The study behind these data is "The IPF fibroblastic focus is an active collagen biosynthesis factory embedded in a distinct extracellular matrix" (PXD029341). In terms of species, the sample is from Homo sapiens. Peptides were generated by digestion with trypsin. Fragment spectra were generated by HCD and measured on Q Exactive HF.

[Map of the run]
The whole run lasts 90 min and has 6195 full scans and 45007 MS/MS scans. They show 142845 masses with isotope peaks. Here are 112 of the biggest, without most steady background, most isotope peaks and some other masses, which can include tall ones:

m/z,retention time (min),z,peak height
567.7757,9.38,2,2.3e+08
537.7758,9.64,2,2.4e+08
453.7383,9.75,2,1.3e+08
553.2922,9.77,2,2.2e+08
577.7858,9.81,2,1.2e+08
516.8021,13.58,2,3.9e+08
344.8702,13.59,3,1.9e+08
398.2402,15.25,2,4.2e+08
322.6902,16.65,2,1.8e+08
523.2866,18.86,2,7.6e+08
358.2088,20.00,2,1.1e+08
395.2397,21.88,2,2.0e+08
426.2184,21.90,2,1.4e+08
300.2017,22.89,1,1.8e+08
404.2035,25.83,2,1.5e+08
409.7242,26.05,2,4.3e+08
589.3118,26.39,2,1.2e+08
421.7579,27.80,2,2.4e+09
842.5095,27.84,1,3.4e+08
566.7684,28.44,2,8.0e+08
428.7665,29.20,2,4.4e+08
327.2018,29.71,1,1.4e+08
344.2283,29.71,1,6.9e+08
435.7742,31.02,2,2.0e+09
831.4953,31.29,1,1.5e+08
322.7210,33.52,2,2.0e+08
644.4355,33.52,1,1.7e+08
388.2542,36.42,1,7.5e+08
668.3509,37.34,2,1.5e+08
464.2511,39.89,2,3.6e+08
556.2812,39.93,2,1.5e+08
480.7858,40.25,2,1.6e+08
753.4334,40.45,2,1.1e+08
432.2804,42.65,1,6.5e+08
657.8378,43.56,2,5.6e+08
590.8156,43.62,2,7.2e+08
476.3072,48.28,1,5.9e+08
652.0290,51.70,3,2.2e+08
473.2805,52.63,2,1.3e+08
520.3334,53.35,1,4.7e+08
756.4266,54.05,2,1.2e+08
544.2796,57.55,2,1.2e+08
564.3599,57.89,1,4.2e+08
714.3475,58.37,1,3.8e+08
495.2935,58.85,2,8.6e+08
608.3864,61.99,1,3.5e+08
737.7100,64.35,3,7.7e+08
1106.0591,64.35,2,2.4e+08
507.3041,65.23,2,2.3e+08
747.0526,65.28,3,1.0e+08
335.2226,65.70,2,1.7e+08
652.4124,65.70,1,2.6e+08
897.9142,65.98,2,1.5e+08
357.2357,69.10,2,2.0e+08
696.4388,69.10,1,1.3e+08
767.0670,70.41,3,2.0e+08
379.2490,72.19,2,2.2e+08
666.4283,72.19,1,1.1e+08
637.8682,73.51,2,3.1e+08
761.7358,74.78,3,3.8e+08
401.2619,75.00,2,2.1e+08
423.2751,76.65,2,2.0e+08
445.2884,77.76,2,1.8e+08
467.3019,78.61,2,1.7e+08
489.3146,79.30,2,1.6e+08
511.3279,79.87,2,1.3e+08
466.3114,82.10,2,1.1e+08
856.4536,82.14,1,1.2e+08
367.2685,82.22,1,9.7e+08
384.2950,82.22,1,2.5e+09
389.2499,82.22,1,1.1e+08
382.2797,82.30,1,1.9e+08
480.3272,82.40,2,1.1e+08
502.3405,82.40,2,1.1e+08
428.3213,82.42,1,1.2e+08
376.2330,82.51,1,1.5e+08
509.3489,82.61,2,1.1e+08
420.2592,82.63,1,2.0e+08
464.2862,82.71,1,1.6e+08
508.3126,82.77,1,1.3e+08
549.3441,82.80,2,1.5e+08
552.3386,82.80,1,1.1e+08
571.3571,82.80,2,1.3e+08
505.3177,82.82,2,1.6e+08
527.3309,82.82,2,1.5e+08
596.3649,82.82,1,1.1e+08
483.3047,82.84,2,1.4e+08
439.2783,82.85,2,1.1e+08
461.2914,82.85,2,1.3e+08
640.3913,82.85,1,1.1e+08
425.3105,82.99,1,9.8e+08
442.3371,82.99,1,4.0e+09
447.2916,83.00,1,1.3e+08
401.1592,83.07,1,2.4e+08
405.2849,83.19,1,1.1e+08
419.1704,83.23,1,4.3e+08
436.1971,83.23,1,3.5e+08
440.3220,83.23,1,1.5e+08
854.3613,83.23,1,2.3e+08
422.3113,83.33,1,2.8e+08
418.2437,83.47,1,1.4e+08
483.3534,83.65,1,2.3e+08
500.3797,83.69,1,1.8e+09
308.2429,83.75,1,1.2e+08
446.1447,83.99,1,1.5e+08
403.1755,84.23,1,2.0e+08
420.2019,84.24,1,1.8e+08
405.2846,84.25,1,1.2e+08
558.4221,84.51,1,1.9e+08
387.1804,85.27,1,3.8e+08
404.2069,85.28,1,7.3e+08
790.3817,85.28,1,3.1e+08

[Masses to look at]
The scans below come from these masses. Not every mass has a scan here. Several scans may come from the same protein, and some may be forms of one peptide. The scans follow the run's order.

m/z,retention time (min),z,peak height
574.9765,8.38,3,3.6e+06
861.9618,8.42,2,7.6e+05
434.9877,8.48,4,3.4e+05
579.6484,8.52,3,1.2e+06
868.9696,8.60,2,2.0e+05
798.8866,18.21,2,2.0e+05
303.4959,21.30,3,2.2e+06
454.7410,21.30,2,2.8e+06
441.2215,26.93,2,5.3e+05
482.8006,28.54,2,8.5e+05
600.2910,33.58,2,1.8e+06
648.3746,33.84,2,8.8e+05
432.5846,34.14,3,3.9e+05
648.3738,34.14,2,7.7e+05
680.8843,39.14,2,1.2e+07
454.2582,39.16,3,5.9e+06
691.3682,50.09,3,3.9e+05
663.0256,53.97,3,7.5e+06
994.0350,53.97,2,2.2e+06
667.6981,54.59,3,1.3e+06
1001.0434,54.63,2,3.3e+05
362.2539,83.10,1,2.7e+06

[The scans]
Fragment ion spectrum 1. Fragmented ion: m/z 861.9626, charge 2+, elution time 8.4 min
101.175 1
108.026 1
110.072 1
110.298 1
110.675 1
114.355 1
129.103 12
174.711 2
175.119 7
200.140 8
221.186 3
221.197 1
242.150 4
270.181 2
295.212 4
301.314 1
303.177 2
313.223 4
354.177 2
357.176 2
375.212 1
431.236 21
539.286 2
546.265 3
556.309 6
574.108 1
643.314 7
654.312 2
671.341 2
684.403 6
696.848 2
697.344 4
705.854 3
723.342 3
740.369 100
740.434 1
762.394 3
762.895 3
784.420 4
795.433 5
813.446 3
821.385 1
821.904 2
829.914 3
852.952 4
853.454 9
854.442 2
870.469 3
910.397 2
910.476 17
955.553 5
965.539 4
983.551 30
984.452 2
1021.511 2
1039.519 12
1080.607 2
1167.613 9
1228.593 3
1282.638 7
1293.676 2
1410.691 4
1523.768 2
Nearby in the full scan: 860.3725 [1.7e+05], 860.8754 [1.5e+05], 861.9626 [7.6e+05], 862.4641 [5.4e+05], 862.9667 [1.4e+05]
Leading candidate: AKIQDKEGIPPDQQR (0.99)
Assignments:
y1	175.119
y2	303.177
y3	431.236
y4	546.265
y5	643.314
y6	740.369
y7	853.454
y8	910.476
y9	1039.519
y10	1167.613
y11	1282.638
y12	1410.691
y12²⁺	705.854
y13	1523.768
y13²⁺	762.394
b2	200.140
b3	313.223
b5	556.309
b6	684.403
b7	813.446
b8	870.469
b9	983.551
b10	1080.607
y6-NH3	723.342
y9-H2O	1021.511
y12-H2O²⁺	696.848
y12-NH3²⁺	697.344
b3-H2O	295.212
b5-NH3	539.286
b7-H2O	795.433
b9-H2O	965.539
a9	955.553
p-H2O²⁺	852.952
int. IQ	242.150
int. IQD	357.176
y13²⁺ 13C	762.895

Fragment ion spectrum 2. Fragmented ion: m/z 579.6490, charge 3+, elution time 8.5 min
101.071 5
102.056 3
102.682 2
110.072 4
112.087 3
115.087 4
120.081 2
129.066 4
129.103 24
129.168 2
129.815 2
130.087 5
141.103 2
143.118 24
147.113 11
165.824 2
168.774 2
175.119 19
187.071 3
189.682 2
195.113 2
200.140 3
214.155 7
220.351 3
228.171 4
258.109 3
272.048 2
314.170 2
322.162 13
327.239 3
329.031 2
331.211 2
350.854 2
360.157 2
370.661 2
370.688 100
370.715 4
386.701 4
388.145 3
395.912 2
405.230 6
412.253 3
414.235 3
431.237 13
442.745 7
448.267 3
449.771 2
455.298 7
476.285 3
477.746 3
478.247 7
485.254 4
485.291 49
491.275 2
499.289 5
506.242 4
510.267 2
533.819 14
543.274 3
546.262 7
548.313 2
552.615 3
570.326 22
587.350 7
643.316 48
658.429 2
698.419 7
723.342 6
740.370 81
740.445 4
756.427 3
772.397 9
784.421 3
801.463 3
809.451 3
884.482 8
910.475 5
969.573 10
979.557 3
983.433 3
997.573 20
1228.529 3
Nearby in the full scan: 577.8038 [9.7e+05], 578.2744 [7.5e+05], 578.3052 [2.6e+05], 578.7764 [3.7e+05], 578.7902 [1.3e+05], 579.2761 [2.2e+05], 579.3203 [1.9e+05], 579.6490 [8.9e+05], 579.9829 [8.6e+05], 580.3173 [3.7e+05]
Compared with scan 1, the neutral mass is about 14.01 Da heavier. The peaks in common include that scan's y1, y3, y4, y5, y6 and y8. Moved by the same mass: that scan's b2 to 214.155, b3 to 327.239, b5 to 570.326, b6 to 698.419, b8 to 884.482.
Leading candidate: AK(me)IQDKEGIPPDQQR (0.85)
Assignments:
y1	175.119
y3	431.237
y4	546.262
y5	643.316
y5²⁺	322.162
y6	740.370
y6²⁺	370.688
y8	910.475
b2	214.155
b3	327.239
b4	455.298
b5	570.326
b6	698.419
b7²⁺	414.235
b8	884.482
b8²⁺	442.745
b9	997.573
b9²⁺	499.289
y6-NH3	723.342
b7-H2O	809.451
b7-H2O²⁺	405.230
b9-H2O	979.557
a9	969.573
int. EG	187.071
int. PP	195.113
imm. Q	101.071
imm. E	102.056
imm. R-NH3	112.087

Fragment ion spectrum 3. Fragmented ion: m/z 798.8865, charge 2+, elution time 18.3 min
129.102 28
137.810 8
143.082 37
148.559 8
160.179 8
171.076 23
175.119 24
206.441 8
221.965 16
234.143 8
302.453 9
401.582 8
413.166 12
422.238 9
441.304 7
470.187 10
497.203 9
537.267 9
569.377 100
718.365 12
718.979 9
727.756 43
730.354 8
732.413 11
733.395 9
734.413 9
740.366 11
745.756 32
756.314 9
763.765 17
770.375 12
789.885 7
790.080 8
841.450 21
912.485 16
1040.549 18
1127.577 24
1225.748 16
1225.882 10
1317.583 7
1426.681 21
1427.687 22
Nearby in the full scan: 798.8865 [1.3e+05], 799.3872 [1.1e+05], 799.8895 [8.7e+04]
Leading candidate: GP(ox)P(ox)GESGAAGPTGPIGSR (0.40)
Assignments:
y1	175.119
y9	841.450
y10	912.485
y12	1040.549
y13	1127.577
y16	1426.681
y17²⁺	770.375
b2	171.076
b5	470.187
b9	756.314
a2	143.082
p-H2O²⁺	789.885
int. P(ox)P(ox)GE	413.166
y16 13C	1427.687

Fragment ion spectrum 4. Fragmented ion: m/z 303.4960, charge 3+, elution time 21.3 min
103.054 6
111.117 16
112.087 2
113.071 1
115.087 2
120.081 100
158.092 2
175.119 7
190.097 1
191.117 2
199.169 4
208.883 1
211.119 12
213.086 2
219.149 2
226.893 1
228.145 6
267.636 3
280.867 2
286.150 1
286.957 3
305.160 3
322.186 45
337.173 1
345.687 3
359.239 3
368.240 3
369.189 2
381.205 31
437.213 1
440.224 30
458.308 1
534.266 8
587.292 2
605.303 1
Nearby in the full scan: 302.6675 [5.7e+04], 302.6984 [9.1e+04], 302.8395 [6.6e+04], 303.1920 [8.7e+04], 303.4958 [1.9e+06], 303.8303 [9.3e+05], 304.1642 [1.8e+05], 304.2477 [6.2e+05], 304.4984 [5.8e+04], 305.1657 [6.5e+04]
Leading candidate: FARPDFR (0.99)
Assignments:
y1	175.119
y2	322.186
y3	437.213
y4	534.266
y4²⁺	267.636
y5²⁺	345.687
y6²⁺	381.205
b5	587.292
y1-NH3	158.092
y2-NH3	305.160
y5-NH3²⁺	337.173
a2	191.117
int. PD	213.086
int. AR	228.145
int. RPD	369.189
int. ARPD	440.224
imm. R-NH3	112.087
imm. F	120.081

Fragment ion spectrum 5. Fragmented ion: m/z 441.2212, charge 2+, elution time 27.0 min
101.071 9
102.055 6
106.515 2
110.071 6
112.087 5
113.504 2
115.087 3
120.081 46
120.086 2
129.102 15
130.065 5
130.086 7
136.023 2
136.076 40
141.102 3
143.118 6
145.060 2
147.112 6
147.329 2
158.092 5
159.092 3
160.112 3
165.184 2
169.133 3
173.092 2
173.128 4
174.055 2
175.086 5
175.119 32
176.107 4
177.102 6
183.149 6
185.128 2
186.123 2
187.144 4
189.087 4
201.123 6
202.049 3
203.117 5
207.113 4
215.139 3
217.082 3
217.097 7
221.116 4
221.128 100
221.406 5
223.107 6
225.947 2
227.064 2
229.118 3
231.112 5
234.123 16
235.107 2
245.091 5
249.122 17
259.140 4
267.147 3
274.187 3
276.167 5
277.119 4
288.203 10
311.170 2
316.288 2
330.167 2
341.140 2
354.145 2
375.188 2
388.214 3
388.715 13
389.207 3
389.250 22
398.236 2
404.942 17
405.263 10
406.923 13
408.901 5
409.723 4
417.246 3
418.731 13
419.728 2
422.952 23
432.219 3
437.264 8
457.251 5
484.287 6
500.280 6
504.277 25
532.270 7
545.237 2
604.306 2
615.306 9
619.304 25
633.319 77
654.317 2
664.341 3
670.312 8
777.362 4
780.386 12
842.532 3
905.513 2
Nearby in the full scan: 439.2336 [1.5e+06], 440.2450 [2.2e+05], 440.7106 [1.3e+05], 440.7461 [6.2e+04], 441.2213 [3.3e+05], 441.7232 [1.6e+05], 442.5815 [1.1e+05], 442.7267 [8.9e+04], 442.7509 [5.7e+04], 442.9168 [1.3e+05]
Leading candidate: TFEDITR (0.99)
Assignments:
y1	175.119
y2	276.167
y3	389.250
y4	504.277
y5	633.319
y6	780.386
b2	249.122
y1-NH3	158.092
y2-NH3	259.140
y5-H2O	615.306
b2-H2O	231.112
a2	221.128
p-H2O²⁺	432.219
int. IT-CO	187.144
int. DI-CO	201.123
int. IT	215.139
int. DI	229.118
int. FE	277.119
int. DIT	330.167
imm. E	102.055
imm. R-NH3	112.087
imm. F	120.081

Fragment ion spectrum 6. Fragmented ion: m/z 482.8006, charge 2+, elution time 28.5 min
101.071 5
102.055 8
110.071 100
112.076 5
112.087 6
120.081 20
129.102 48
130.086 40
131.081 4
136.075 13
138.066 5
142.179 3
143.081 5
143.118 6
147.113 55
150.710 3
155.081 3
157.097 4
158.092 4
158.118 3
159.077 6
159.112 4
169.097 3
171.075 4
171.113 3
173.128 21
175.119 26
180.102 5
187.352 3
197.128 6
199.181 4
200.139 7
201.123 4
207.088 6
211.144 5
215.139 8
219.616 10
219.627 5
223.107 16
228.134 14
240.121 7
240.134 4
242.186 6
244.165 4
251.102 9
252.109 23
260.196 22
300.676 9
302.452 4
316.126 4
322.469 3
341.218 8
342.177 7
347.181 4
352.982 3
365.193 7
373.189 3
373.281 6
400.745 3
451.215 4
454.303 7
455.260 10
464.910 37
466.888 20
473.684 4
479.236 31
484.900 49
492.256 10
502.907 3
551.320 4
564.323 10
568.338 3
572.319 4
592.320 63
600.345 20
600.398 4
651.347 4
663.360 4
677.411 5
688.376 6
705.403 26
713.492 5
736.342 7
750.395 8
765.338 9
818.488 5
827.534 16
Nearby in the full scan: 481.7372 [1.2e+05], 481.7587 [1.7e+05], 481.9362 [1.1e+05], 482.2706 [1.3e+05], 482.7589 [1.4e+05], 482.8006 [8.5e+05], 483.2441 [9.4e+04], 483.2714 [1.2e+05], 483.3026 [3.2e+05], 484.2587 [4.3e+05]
Leading candidate: HNIINLLK (0.99)
Assignments:
y1	147.113
y2	260.196
y3	373.281
y4²⁺	244.165
y6	713.492
y7	827.534
b2	252.109
b3	365.193
b5	592.320
b6	705.403
b7	818.488
y1-H2O	129.102
y1-NH3	130.086
y2-H2O	242.186
b3-H2O	347.181
b6-NH3	688.376
b7-H2O²⁺	400.745
a5	564.323
a6	677.411
int. NII	341.218
int. IINL	454.303
int. NIIN	455.260
imm. H	110.071

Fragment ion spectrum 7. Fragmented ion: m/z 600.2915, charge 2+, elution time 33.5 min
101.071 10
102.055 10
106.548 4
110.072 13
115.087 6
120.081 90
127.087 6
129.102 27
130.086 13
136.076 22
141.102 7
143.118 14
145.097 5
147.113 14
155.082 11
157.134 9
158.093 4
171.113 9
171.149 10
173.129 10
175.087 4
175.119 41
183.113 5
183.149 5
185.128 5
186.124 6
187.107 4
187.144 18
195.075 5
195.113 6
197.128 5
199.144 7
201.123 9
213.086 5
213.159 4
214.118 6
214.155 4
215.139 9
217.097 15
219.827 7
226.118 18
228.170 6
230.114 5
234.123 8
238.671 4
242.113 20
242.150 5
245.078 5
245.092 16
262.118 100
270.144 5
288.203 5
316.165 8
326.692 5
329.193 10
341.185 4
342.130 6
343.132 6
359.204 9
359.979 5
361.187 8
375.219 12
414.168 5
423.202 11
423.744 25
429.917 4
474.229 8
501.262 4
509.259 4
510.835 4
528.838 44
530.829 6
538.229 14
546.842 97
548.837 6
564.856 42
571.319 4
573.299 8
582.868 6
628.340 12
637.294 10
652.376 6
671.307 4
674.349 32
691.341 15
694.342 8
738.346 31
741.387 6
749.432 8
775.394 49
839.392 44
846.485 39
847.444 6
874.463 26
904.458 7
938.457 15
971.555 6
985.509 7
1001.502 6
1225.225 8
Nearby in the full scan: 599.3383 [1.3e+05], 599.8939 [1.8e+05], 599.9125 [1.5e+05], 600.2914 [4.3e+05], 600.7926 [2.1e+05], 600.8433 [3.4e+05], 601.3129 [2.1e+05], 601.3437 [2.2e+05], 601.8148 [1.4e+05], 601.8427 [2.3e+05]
Leading candidate: FNVTTVDM(ox)TR (0.99)
Assignments:
y1	175.119
y3	423.202
y4	538.229
y5	637.294
y6	738.346
y7	839.392
y8	938.457
b2	262.118
b3	361.187
y1-NH3	158.093
y3-CH4SO	359.204
y4-CH4SO	474.229
y5-CH4SO	573.299
y6-CH4SO	674.349
y7-CH4SO	775.394
y8-CH4SO	874.463
b2-NH3	245.092
a2	234.123
imm. F	120.081

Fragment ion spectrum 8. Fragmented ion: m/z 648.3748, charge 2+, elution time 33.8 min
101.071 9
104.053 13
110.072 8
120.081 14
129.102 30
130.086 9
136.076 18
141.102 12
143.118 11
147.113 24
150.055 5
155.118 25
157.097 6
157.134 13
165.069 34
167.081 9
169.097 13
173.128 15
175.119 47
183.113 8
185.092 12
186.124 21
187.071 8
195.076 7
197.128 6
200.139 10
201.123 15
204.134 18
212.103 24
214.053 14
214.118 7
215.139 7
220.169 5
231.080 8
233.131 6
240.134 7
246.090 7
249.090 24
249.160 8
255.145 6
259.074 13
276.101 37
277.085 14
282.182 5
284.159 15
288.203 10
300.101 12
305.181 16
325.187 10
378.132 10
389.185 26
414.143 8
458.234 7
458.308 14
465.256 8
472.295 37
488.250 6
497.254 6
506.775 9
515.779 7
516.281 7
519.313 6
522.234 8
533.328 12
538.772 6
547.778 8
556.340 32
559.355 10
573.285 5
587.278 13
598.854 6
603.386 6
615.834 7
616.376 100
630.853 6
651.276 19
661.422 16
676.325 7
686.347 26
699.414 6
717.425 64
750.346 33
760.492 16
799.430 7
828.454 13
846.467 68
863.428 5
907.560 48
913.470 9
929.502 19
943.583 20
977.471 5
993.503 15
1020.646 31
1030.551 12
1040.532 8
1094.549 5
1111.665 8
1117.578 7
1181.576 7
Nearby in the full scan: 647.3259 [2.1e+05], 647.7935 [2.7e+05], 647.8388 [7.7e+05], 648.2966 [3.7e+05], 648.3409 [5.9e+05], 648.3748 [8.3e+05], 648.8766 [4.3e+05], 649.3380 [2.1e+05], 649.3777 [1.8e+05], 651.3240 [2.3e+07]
Leading candidate: M(ox)QIFVK(me)TLTGK (0.85)
Assignments:
y1	147.113
y2	204.134
y3	305.181
y5	519.313
y6	661.422
y7	760.492
y8	907.560
y9	1020.646
b2	276.101
b3	389.185
y1-H2O	129.102
y1-NH3	130.086
y2-H2O	186.124
b2-CH4SO	212.103
b2-NH3	259.074
b3-CH4SO	325.187
p-CH4SO²⁺	616.376
imm. Q	101.071
imm. M	104.053
imm. F	120.081

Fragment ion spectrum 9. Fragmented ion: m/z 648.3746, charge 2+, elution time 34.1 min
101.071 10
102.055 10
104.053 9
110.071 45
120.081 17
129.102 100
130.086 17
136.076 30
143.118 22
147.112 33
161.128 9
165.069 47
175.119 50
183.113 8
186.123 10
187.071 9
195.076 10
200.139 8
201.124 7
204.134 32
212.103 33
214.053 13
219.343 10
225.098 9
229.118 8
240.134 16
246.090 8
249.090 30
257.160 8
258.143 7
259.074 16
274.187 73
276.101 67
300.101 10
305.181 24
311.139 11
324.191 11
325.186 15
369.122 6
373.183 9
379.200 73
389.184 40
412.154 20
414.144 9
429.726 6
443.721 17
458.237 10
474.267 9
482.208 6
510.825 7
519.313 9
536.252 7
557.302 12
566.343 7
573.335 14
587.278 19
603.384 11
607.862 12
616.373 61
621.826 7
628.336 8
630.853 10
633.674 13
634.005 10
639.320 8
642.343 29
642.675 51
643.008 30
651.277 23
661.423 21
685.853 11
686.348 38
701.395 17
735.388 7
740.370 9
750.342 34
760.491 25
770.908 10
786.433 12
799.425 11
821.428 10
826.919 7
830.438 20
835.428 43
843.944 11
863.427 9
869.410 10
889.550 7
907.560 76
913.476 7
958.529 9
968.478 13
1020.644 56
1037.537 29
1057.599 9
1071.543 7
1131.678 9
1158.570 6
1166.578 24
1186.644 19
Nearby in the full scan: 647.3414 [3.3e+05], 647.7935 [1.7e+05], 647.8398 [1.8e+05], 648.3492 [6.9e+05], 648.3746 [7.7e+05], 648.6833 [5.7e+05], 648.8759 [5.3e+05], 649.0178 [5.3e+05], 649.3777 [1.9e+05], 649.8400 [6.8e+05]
The same precursor as scan 8 and at about the same time. The peaks in common include scan 8's y1, y2, y3, y5, y6, y7, y8 and y9.
Leading candidate: M(ox)QIFVK(me)TLTGK (0.90)
Assignments:
y1	147.112
y2	204.134
y3	305.181
y5	519.313
y6	661.423
y7	760.491
y8	907.560
y9	1020.644
y9²⁺	510.825
b2	276.101
b3	389.184
b4	536.252
y1-H2O	129.102
y1-NH3	130.086
y2-H2O	186.123
y8-H2O	889.550
y10-NH3	1131.678
y10-NH3²⁺	566.343
b2-CH4SO	212.103
b2-NH3	259.074
b3-CH4SO	325.186
p-CH4SO²⁺	616.373
imm. Q	101.071
imm. M	104.053
imm. F	120.081

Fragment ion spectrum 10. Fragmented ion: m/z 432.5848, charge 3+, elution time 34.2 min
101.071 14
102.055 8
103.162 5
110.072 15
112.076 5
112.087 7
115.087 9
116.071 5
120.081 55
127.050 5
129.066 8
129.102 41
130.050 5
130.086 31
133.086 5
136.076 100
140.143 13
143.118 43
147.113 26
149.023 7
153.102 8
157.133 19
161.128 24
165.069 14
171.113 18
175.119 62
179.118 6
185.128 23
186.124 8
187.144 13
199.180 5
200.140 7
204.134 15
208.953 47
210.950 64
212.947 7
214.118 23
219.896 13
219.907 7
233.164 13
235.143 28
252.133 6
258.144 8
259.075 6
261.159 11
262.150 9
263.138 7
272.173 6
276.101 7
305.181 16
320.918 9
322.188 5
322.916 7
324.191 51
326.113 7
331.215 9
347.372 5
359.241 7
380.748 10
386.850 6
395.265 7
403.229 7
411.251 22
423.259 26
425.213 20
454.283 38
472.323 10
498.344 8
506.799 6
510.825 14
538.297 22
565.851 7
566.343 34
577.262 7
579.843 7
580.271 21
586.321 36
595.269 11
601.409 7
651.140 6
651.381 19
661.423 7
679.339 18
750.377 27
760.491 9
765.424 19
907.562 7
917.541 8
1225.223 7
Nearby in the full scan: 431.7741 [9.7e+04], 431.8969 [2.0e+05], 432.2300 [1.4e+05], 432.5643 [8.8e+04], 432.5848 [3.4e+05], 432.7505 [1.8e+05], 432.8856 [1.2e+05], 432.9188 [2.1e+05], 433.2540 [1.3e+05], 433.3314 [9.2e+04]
The same neutral mass as scan 9, at another charge and at about the same time. Recurring here: scan 9's b2, y1, y2, y3, y6, y7, y8 and y9²⁺.
Leading candidate: M(ox)QIFVK(me)TLTGK (0.85)
Assignments:
y1	147.113
y2	204.134
y3	305.181
y6	661.423
y6²⁺	331.215
y7	760.491
y7²⁺	380.748
y8	907.562
y8²⁺	454.283
y9²⁺	510.825
b2	276.101
y1-H2O	129.102
y1-NH3	130.086
y2-H2O	186.124
y10-H2O²⁺	565.851
y10-NH3²⁺	566.343
b2-NH3	259.075
b9-NH3²⁺	538.297
p-CH4SO³⁺	411.251
imm. Q	101.071
imm. F	120.081

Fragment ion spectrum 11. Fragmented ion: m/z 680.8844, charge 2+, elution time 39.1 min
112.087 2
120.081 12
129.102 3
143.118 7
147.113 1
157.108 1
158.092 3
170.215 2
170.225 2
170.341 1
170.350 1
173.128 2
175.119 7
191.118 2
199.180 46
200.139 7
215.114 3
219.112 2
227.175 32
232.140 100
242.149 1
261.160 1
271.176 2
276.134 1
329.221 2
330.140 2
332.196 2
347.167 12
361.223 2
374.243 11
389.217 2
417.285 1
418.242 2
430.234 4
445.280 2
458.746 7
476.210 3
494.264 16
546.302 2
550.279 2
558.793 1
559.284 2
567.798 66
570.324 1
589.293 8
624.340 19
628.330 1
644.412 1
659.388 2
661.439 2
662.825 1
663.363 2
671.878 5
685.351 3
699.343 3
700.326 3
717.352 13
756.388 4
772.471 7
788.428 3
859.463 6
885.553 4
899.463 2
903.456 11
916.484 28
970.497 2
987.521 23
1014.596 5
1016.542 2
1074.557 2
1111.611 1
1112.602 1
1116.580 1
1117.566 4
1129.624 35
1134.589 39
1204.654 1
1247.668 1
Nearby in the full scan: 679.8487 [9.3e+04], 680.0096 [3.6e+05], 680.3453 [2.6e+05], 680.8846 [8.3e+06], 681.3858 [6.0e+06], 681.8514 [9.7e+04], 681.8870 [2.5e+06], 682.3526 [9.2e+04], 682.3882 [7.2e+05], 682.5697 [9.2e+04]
Leading candidate: LIFAGK(me)QLEDGR (0.90)
Assignments:
y1	175.119
y2	232.140
y3	347.167
y4	476.210
y5	589.293
y6	717.352
y7	859.463
y7²⁺	430.234
y8	916.484
y8²⁺	458.746
y9	987.521
y9²⁺	494.264
y10	1134.589
y10²⁺	567.798
y11	1247.668
y11²⁺	624.340
b2	227.175
b3	374.243
b4	445.280
b6	644.412
b7	772.471
b8	885.553
b9	1014.596
b10	1129.624
y1-H2O	157.108
y1-NH3	158.092
y2-NH3	215.114
y3-NH3	330.140
y6-H2O	699.343
y6-NH3	700.326
y8-NH3	899.463
y9-NH3	970.497
y10-H2O	1116.580
y10-NH3	1117.566
y10-H2O²⁺	558.793
y10-NH3²⁺	559.284
b10-H2O	1111.611
b10-NH3	1112.602
a2	199.180
a4	417.285
p-H2O²⁺	671.878
int. FA-CO	191.118
int. GK(me)	200.139
int. FA	219.112
int. QL	242.149
int. IF	261.160
int. K(me)Q	271.176
int. FAG	276.134
int. IFA	332.196
int. IFAG	389.217
int. FAGK(me)	418.242
imm. R-NH3	112.087
imm. F	120.081

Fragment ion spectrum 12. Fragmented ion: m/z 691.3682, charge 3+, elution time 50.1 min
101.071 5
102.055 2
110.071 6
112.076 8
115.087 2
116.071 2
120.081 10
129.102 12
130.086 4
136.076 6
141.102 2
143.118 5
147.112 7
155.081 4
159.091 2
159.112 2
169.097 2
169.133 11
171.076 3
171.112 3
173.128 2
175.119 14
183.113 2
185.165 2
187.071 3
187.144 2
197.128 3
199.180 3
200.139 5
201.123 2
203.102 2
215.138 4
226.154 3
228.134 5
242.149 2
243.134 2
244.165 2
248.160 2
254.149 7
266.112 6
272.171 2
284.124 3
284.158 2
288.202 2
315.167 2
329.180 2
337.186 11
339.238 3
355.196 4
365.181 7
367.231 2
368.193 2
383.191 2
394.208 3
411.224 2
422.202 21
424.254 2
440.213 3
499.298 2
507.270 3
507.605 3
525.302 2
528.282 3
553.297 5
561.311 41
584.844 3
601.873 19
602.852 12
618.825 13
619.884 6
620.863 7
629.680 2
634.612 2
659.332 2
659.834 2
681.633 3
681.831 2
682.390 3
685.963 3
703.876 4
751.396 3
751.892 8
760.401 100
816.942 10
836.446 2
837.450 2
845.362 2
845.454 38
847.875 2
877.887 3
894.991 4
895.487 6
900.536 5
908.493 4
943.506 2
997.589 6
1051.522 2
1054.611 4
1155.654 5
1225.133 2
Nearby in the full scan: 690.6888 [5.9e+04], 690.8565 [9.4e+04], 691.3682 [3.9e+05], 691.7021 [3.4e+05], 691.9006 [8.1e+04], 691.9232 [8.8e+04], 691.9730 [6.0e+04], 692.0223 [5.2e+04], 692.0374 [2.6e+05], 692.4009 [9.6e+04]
Leading candidate: EGPVGLP(ox)GIDGRP(ox)GPIGPAGAR (0.60); EGPVGLP(ox)GIDGRPGP(ox)IGPAGAR (0.10)
Assignments (first sequence):
y1	175.119
y6	528.282
y10	908.493
y12²⁺	561.311
y13²⁺	618.825
y15²⁺	703.876
y16²⁺	760.401
y17²⁺	816.942
y18²⁺	845.454
y19²⁺	894.991
y20²⁺	943.506
b2	187.071
b3	284.124
b4	383.191
b5	440.213
b6	553.297
b9	836.446
y16-H2O²⁺	751.396
y16-NH3²⁺	751.892
b3-H2O	266.112
b4-H2O	365.181
b5-H2O	422.202
a1	102.055
a4	355.196
a6	525.302
int. PA-CO	141.102
int. GL-CO	143.118
int. GP	155.081
int. PA	169.097
int. PV-CO	169.133
int. P(ox)G	171.076
int. GL	171.112
int. PV	197.128
int. GPV	254.149
int. GLP(ox)	284.158
int. PVGL	367.231
b9 13C	837.450
y19²⁺ 13C	895.487

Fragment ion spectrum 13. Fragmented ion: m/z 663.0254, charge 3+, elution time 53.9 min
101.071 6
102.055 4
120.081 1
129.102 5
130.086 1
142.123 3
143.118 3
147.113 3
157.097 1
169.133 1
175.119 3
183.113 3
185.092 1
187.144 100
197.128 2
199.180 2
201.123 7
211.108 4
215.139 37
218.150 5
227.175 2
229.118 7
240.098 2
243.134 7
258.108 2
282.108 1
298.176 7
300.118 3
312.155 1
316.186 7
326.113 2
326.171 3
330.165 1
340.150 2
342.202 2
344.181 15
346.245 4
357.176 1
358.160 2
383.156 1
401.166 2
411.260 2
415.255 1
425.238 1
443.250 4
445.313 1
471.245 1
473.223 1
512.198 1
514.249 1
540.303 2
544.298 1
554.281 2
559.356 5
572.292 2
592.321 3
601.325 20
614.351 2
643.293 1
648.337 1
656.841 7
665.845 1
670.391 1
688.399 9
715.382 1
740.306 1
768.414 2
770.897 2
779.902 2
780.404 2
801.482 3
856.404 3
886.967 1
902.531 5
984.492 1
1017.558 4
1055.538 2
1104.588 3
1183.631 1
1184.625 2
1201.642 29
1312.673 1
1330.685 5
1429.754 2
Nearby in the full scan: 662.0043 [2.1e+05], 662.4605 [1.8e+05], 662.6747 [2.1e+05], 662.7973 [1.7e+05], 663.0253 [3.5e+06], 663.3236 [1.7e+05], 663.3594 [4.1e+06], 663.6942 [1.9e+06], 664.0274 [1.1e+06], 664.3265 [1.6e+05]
Leading candidate: TITLEVEPSDTIENVKAK (0.99)
Assignments:
y1	147.113
y2	218.150
y3	346.245
y4	445.313
y5	559.356
y6	688.399
y7	801.482
y8	902.531
y9	1017.558
y10	1104.588
y11	1201.642
y11²⁺	601.325
y12	1330.685
y12²⁺	665.845
y13	1429.754
y13²⁺	715.382
y14²⁺	779.902
y16²⁺	886.967
b2	215.139
b3	316.186
y1-H2O	129.102
y1-NH3	130.086
y2-NH3	201.123
y6-H2O	670.391
y11-H2O	1183.631
y11-NH3	1184.625
y11-H2O²⁺	592.321
y12-H2O	1312.673
y12-H2O²⁺	656.841
y14-H2O²⁺	770.897
b2-H2O	197.128
b3-H2O	298.176
b4-H2O	411.260
b5-H2O	540.303
b7-H2O	768.414
a2	187.144
int. PS-CO	157.097
int. PS	185.092
int. EV-H2O	211.108
int. EV	229.118
int. LE	243.134
int. PSD-H2O	282.108
int. PSD	300.118
int. DTI-H2O	312.155
int. VEP	326.171
int. DTI	330.165
int. EVE-H2O	340.150
int. LEV	342.202
int. TLE	344.181
int. IEN	357.176
int. EVE	358.160
int. PSDT	401.166
int. TLEV	443.250
int. LEVE	471.245
int. PSDTI	514.249
int. PSDTIE	643.293
imm. E	102.055
y14²⁺ 13C	780.404

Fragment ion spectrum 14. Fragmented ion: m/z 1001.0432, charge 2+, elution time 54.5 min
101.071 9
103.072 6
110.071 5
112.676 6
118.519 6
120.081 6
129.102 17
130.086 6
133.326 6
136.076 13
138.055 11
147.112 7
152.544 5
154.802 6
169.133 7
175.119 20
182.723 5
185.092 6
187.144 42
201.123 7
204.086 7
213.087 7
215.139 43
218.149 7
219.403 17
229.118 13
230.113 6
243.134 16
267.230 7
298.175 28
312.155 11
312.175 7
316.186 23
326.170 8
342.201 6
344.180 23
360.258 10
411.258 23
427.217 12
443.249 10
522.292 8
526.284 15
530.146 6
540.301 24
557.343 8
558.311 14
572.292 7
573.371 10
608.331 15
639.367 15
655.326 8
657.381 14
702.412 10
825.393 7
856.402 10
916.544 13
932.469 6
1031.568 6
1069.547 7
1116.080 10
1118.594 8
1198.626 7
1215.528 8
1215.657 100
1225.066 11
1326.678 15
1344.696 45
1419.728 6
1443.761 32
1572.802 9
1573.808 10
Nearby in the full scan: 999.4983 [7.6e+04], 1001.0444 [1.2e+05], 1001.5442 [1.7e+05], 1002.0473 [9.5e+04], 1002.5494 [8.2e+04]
Relative to scan 13, this peptide measures about 14.02 Da heavier. The peaks in common include scan 13's b2, b3, y1 and y2. Moved by the same mass: scan 13's y3 to 360.258, y5 to 573.371, y6 to 702.412, y8 to 916.544, y9 to 1031.568.
Leading candidate: TITLEVEPSDTIENVK(me)AK (0.90)
Assignments:
y1	147.112
y2	218.149
y3	360.258
y5	573.371
y6	702.412
y8	916.544
y9	1031.568
y10	1118.594
y11	1215.657
y11²⁺	608.331
y12	1344.696
y13	1443.761
y14	1572.802
b2	215.139
b3	316.186
b5	558.311
b6	657.381
y1-H2O	129.102
y1-NH3	130.086
y2-NH3	201.123
y11-NH3	1198.626
y12-H2O	1326.678
b3-H2O	298.175
b4-H2O	411.258
b5-H2O	540.301
b6-H2O	639.367
a2	187.144
int. PS	185.092
int. EV	229.118
int. LE	243.134
int. VEP	326.170
int. LEV	342.201
int. TLE	344.180
int. TLEV	443.249
y14 13C	1573.808

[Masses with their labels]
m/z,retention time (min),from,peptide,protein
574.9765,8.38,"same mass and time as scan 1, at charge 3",AKIQDKEGIPPDQQR,UBA52 (or a close relative)
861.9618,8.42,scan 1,AKIQDKEGIPPDQQR,UBA52 (or a close relative)
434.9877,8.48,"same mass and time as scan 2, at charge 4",AK(me)IQDKEGIPPDQQR,UBA52 (or a close relative)
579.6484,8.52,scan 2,AK(me)IQDKEGIPPDQQR,UBA52 (or a close relative)
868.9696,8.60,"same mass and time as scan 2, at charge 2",AK(me)IQDKEGIPPDQQR,UBA52 (or a close relative)
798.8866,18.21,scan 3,GP(ox)P(ox)GESGAAGPTGPIGSR (only a guess),"COL1A2, if the peptide is right"
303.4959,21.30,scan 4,FARPDFR,ARL6IP5
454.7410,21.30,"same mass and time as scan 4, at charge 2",FARPDFR,ARL6IP5
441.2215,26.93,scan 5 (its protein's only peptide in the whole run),TFEDITR,SLC2A14 (or a close relative) (rests on one peptide)
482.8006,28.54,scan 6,HNIINLLK,PDE4DIP
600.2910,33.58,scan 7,FNVTTVDM(ox)TR,CLIC2
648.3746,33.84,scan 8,M(ox)QIFVK(me)TLTGK,UBA52 (or a close relative)
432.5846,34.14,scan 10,M(ox)QIFVK(me)TLTGK,UBA52 (or a close relative)
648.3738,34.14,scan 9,M(ox)QIFVK(me)TLTGK,UBA52 (or a close relative)
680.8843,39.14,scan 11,LIFAGK(me)QLEDGR,UBA52 (or a close relative)
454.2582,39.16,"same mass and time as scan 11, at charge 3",LIFAGK(me)QLEDGR,UBA52 (or a close relative)
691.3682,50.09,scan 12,EGPVGLP(ox)GIDGRP(ox)GPIGPAGAR (uncertain),"COL1A2, if the peptide is right"
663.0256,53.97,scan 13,TITLEVEPSDTIENVKAK,UBA52 (or a close relative)
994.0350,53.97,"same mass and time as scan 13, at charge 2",TITLEVEPSDTIENVKAK,UBA52 (or a close relative)
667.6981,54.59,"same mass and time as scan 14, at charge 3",TITLEVEPSDTIENVK(me)AK,UBA52 (or a close relative)
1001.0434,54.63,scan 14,TITLEVEPSDTIENVK(me)AK,UBA52 (or a close relative)
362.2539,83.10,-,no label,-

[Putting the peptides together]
- Scans 1, 2, 8, 9, 10, 11, 13 and 14: 4 peptides of Ubiquitin-ribosomal protein eL40 fusion protein (UBA52, P62987). These scans cover residues 1-54 of its 128 residues. Each could also come from a close relative.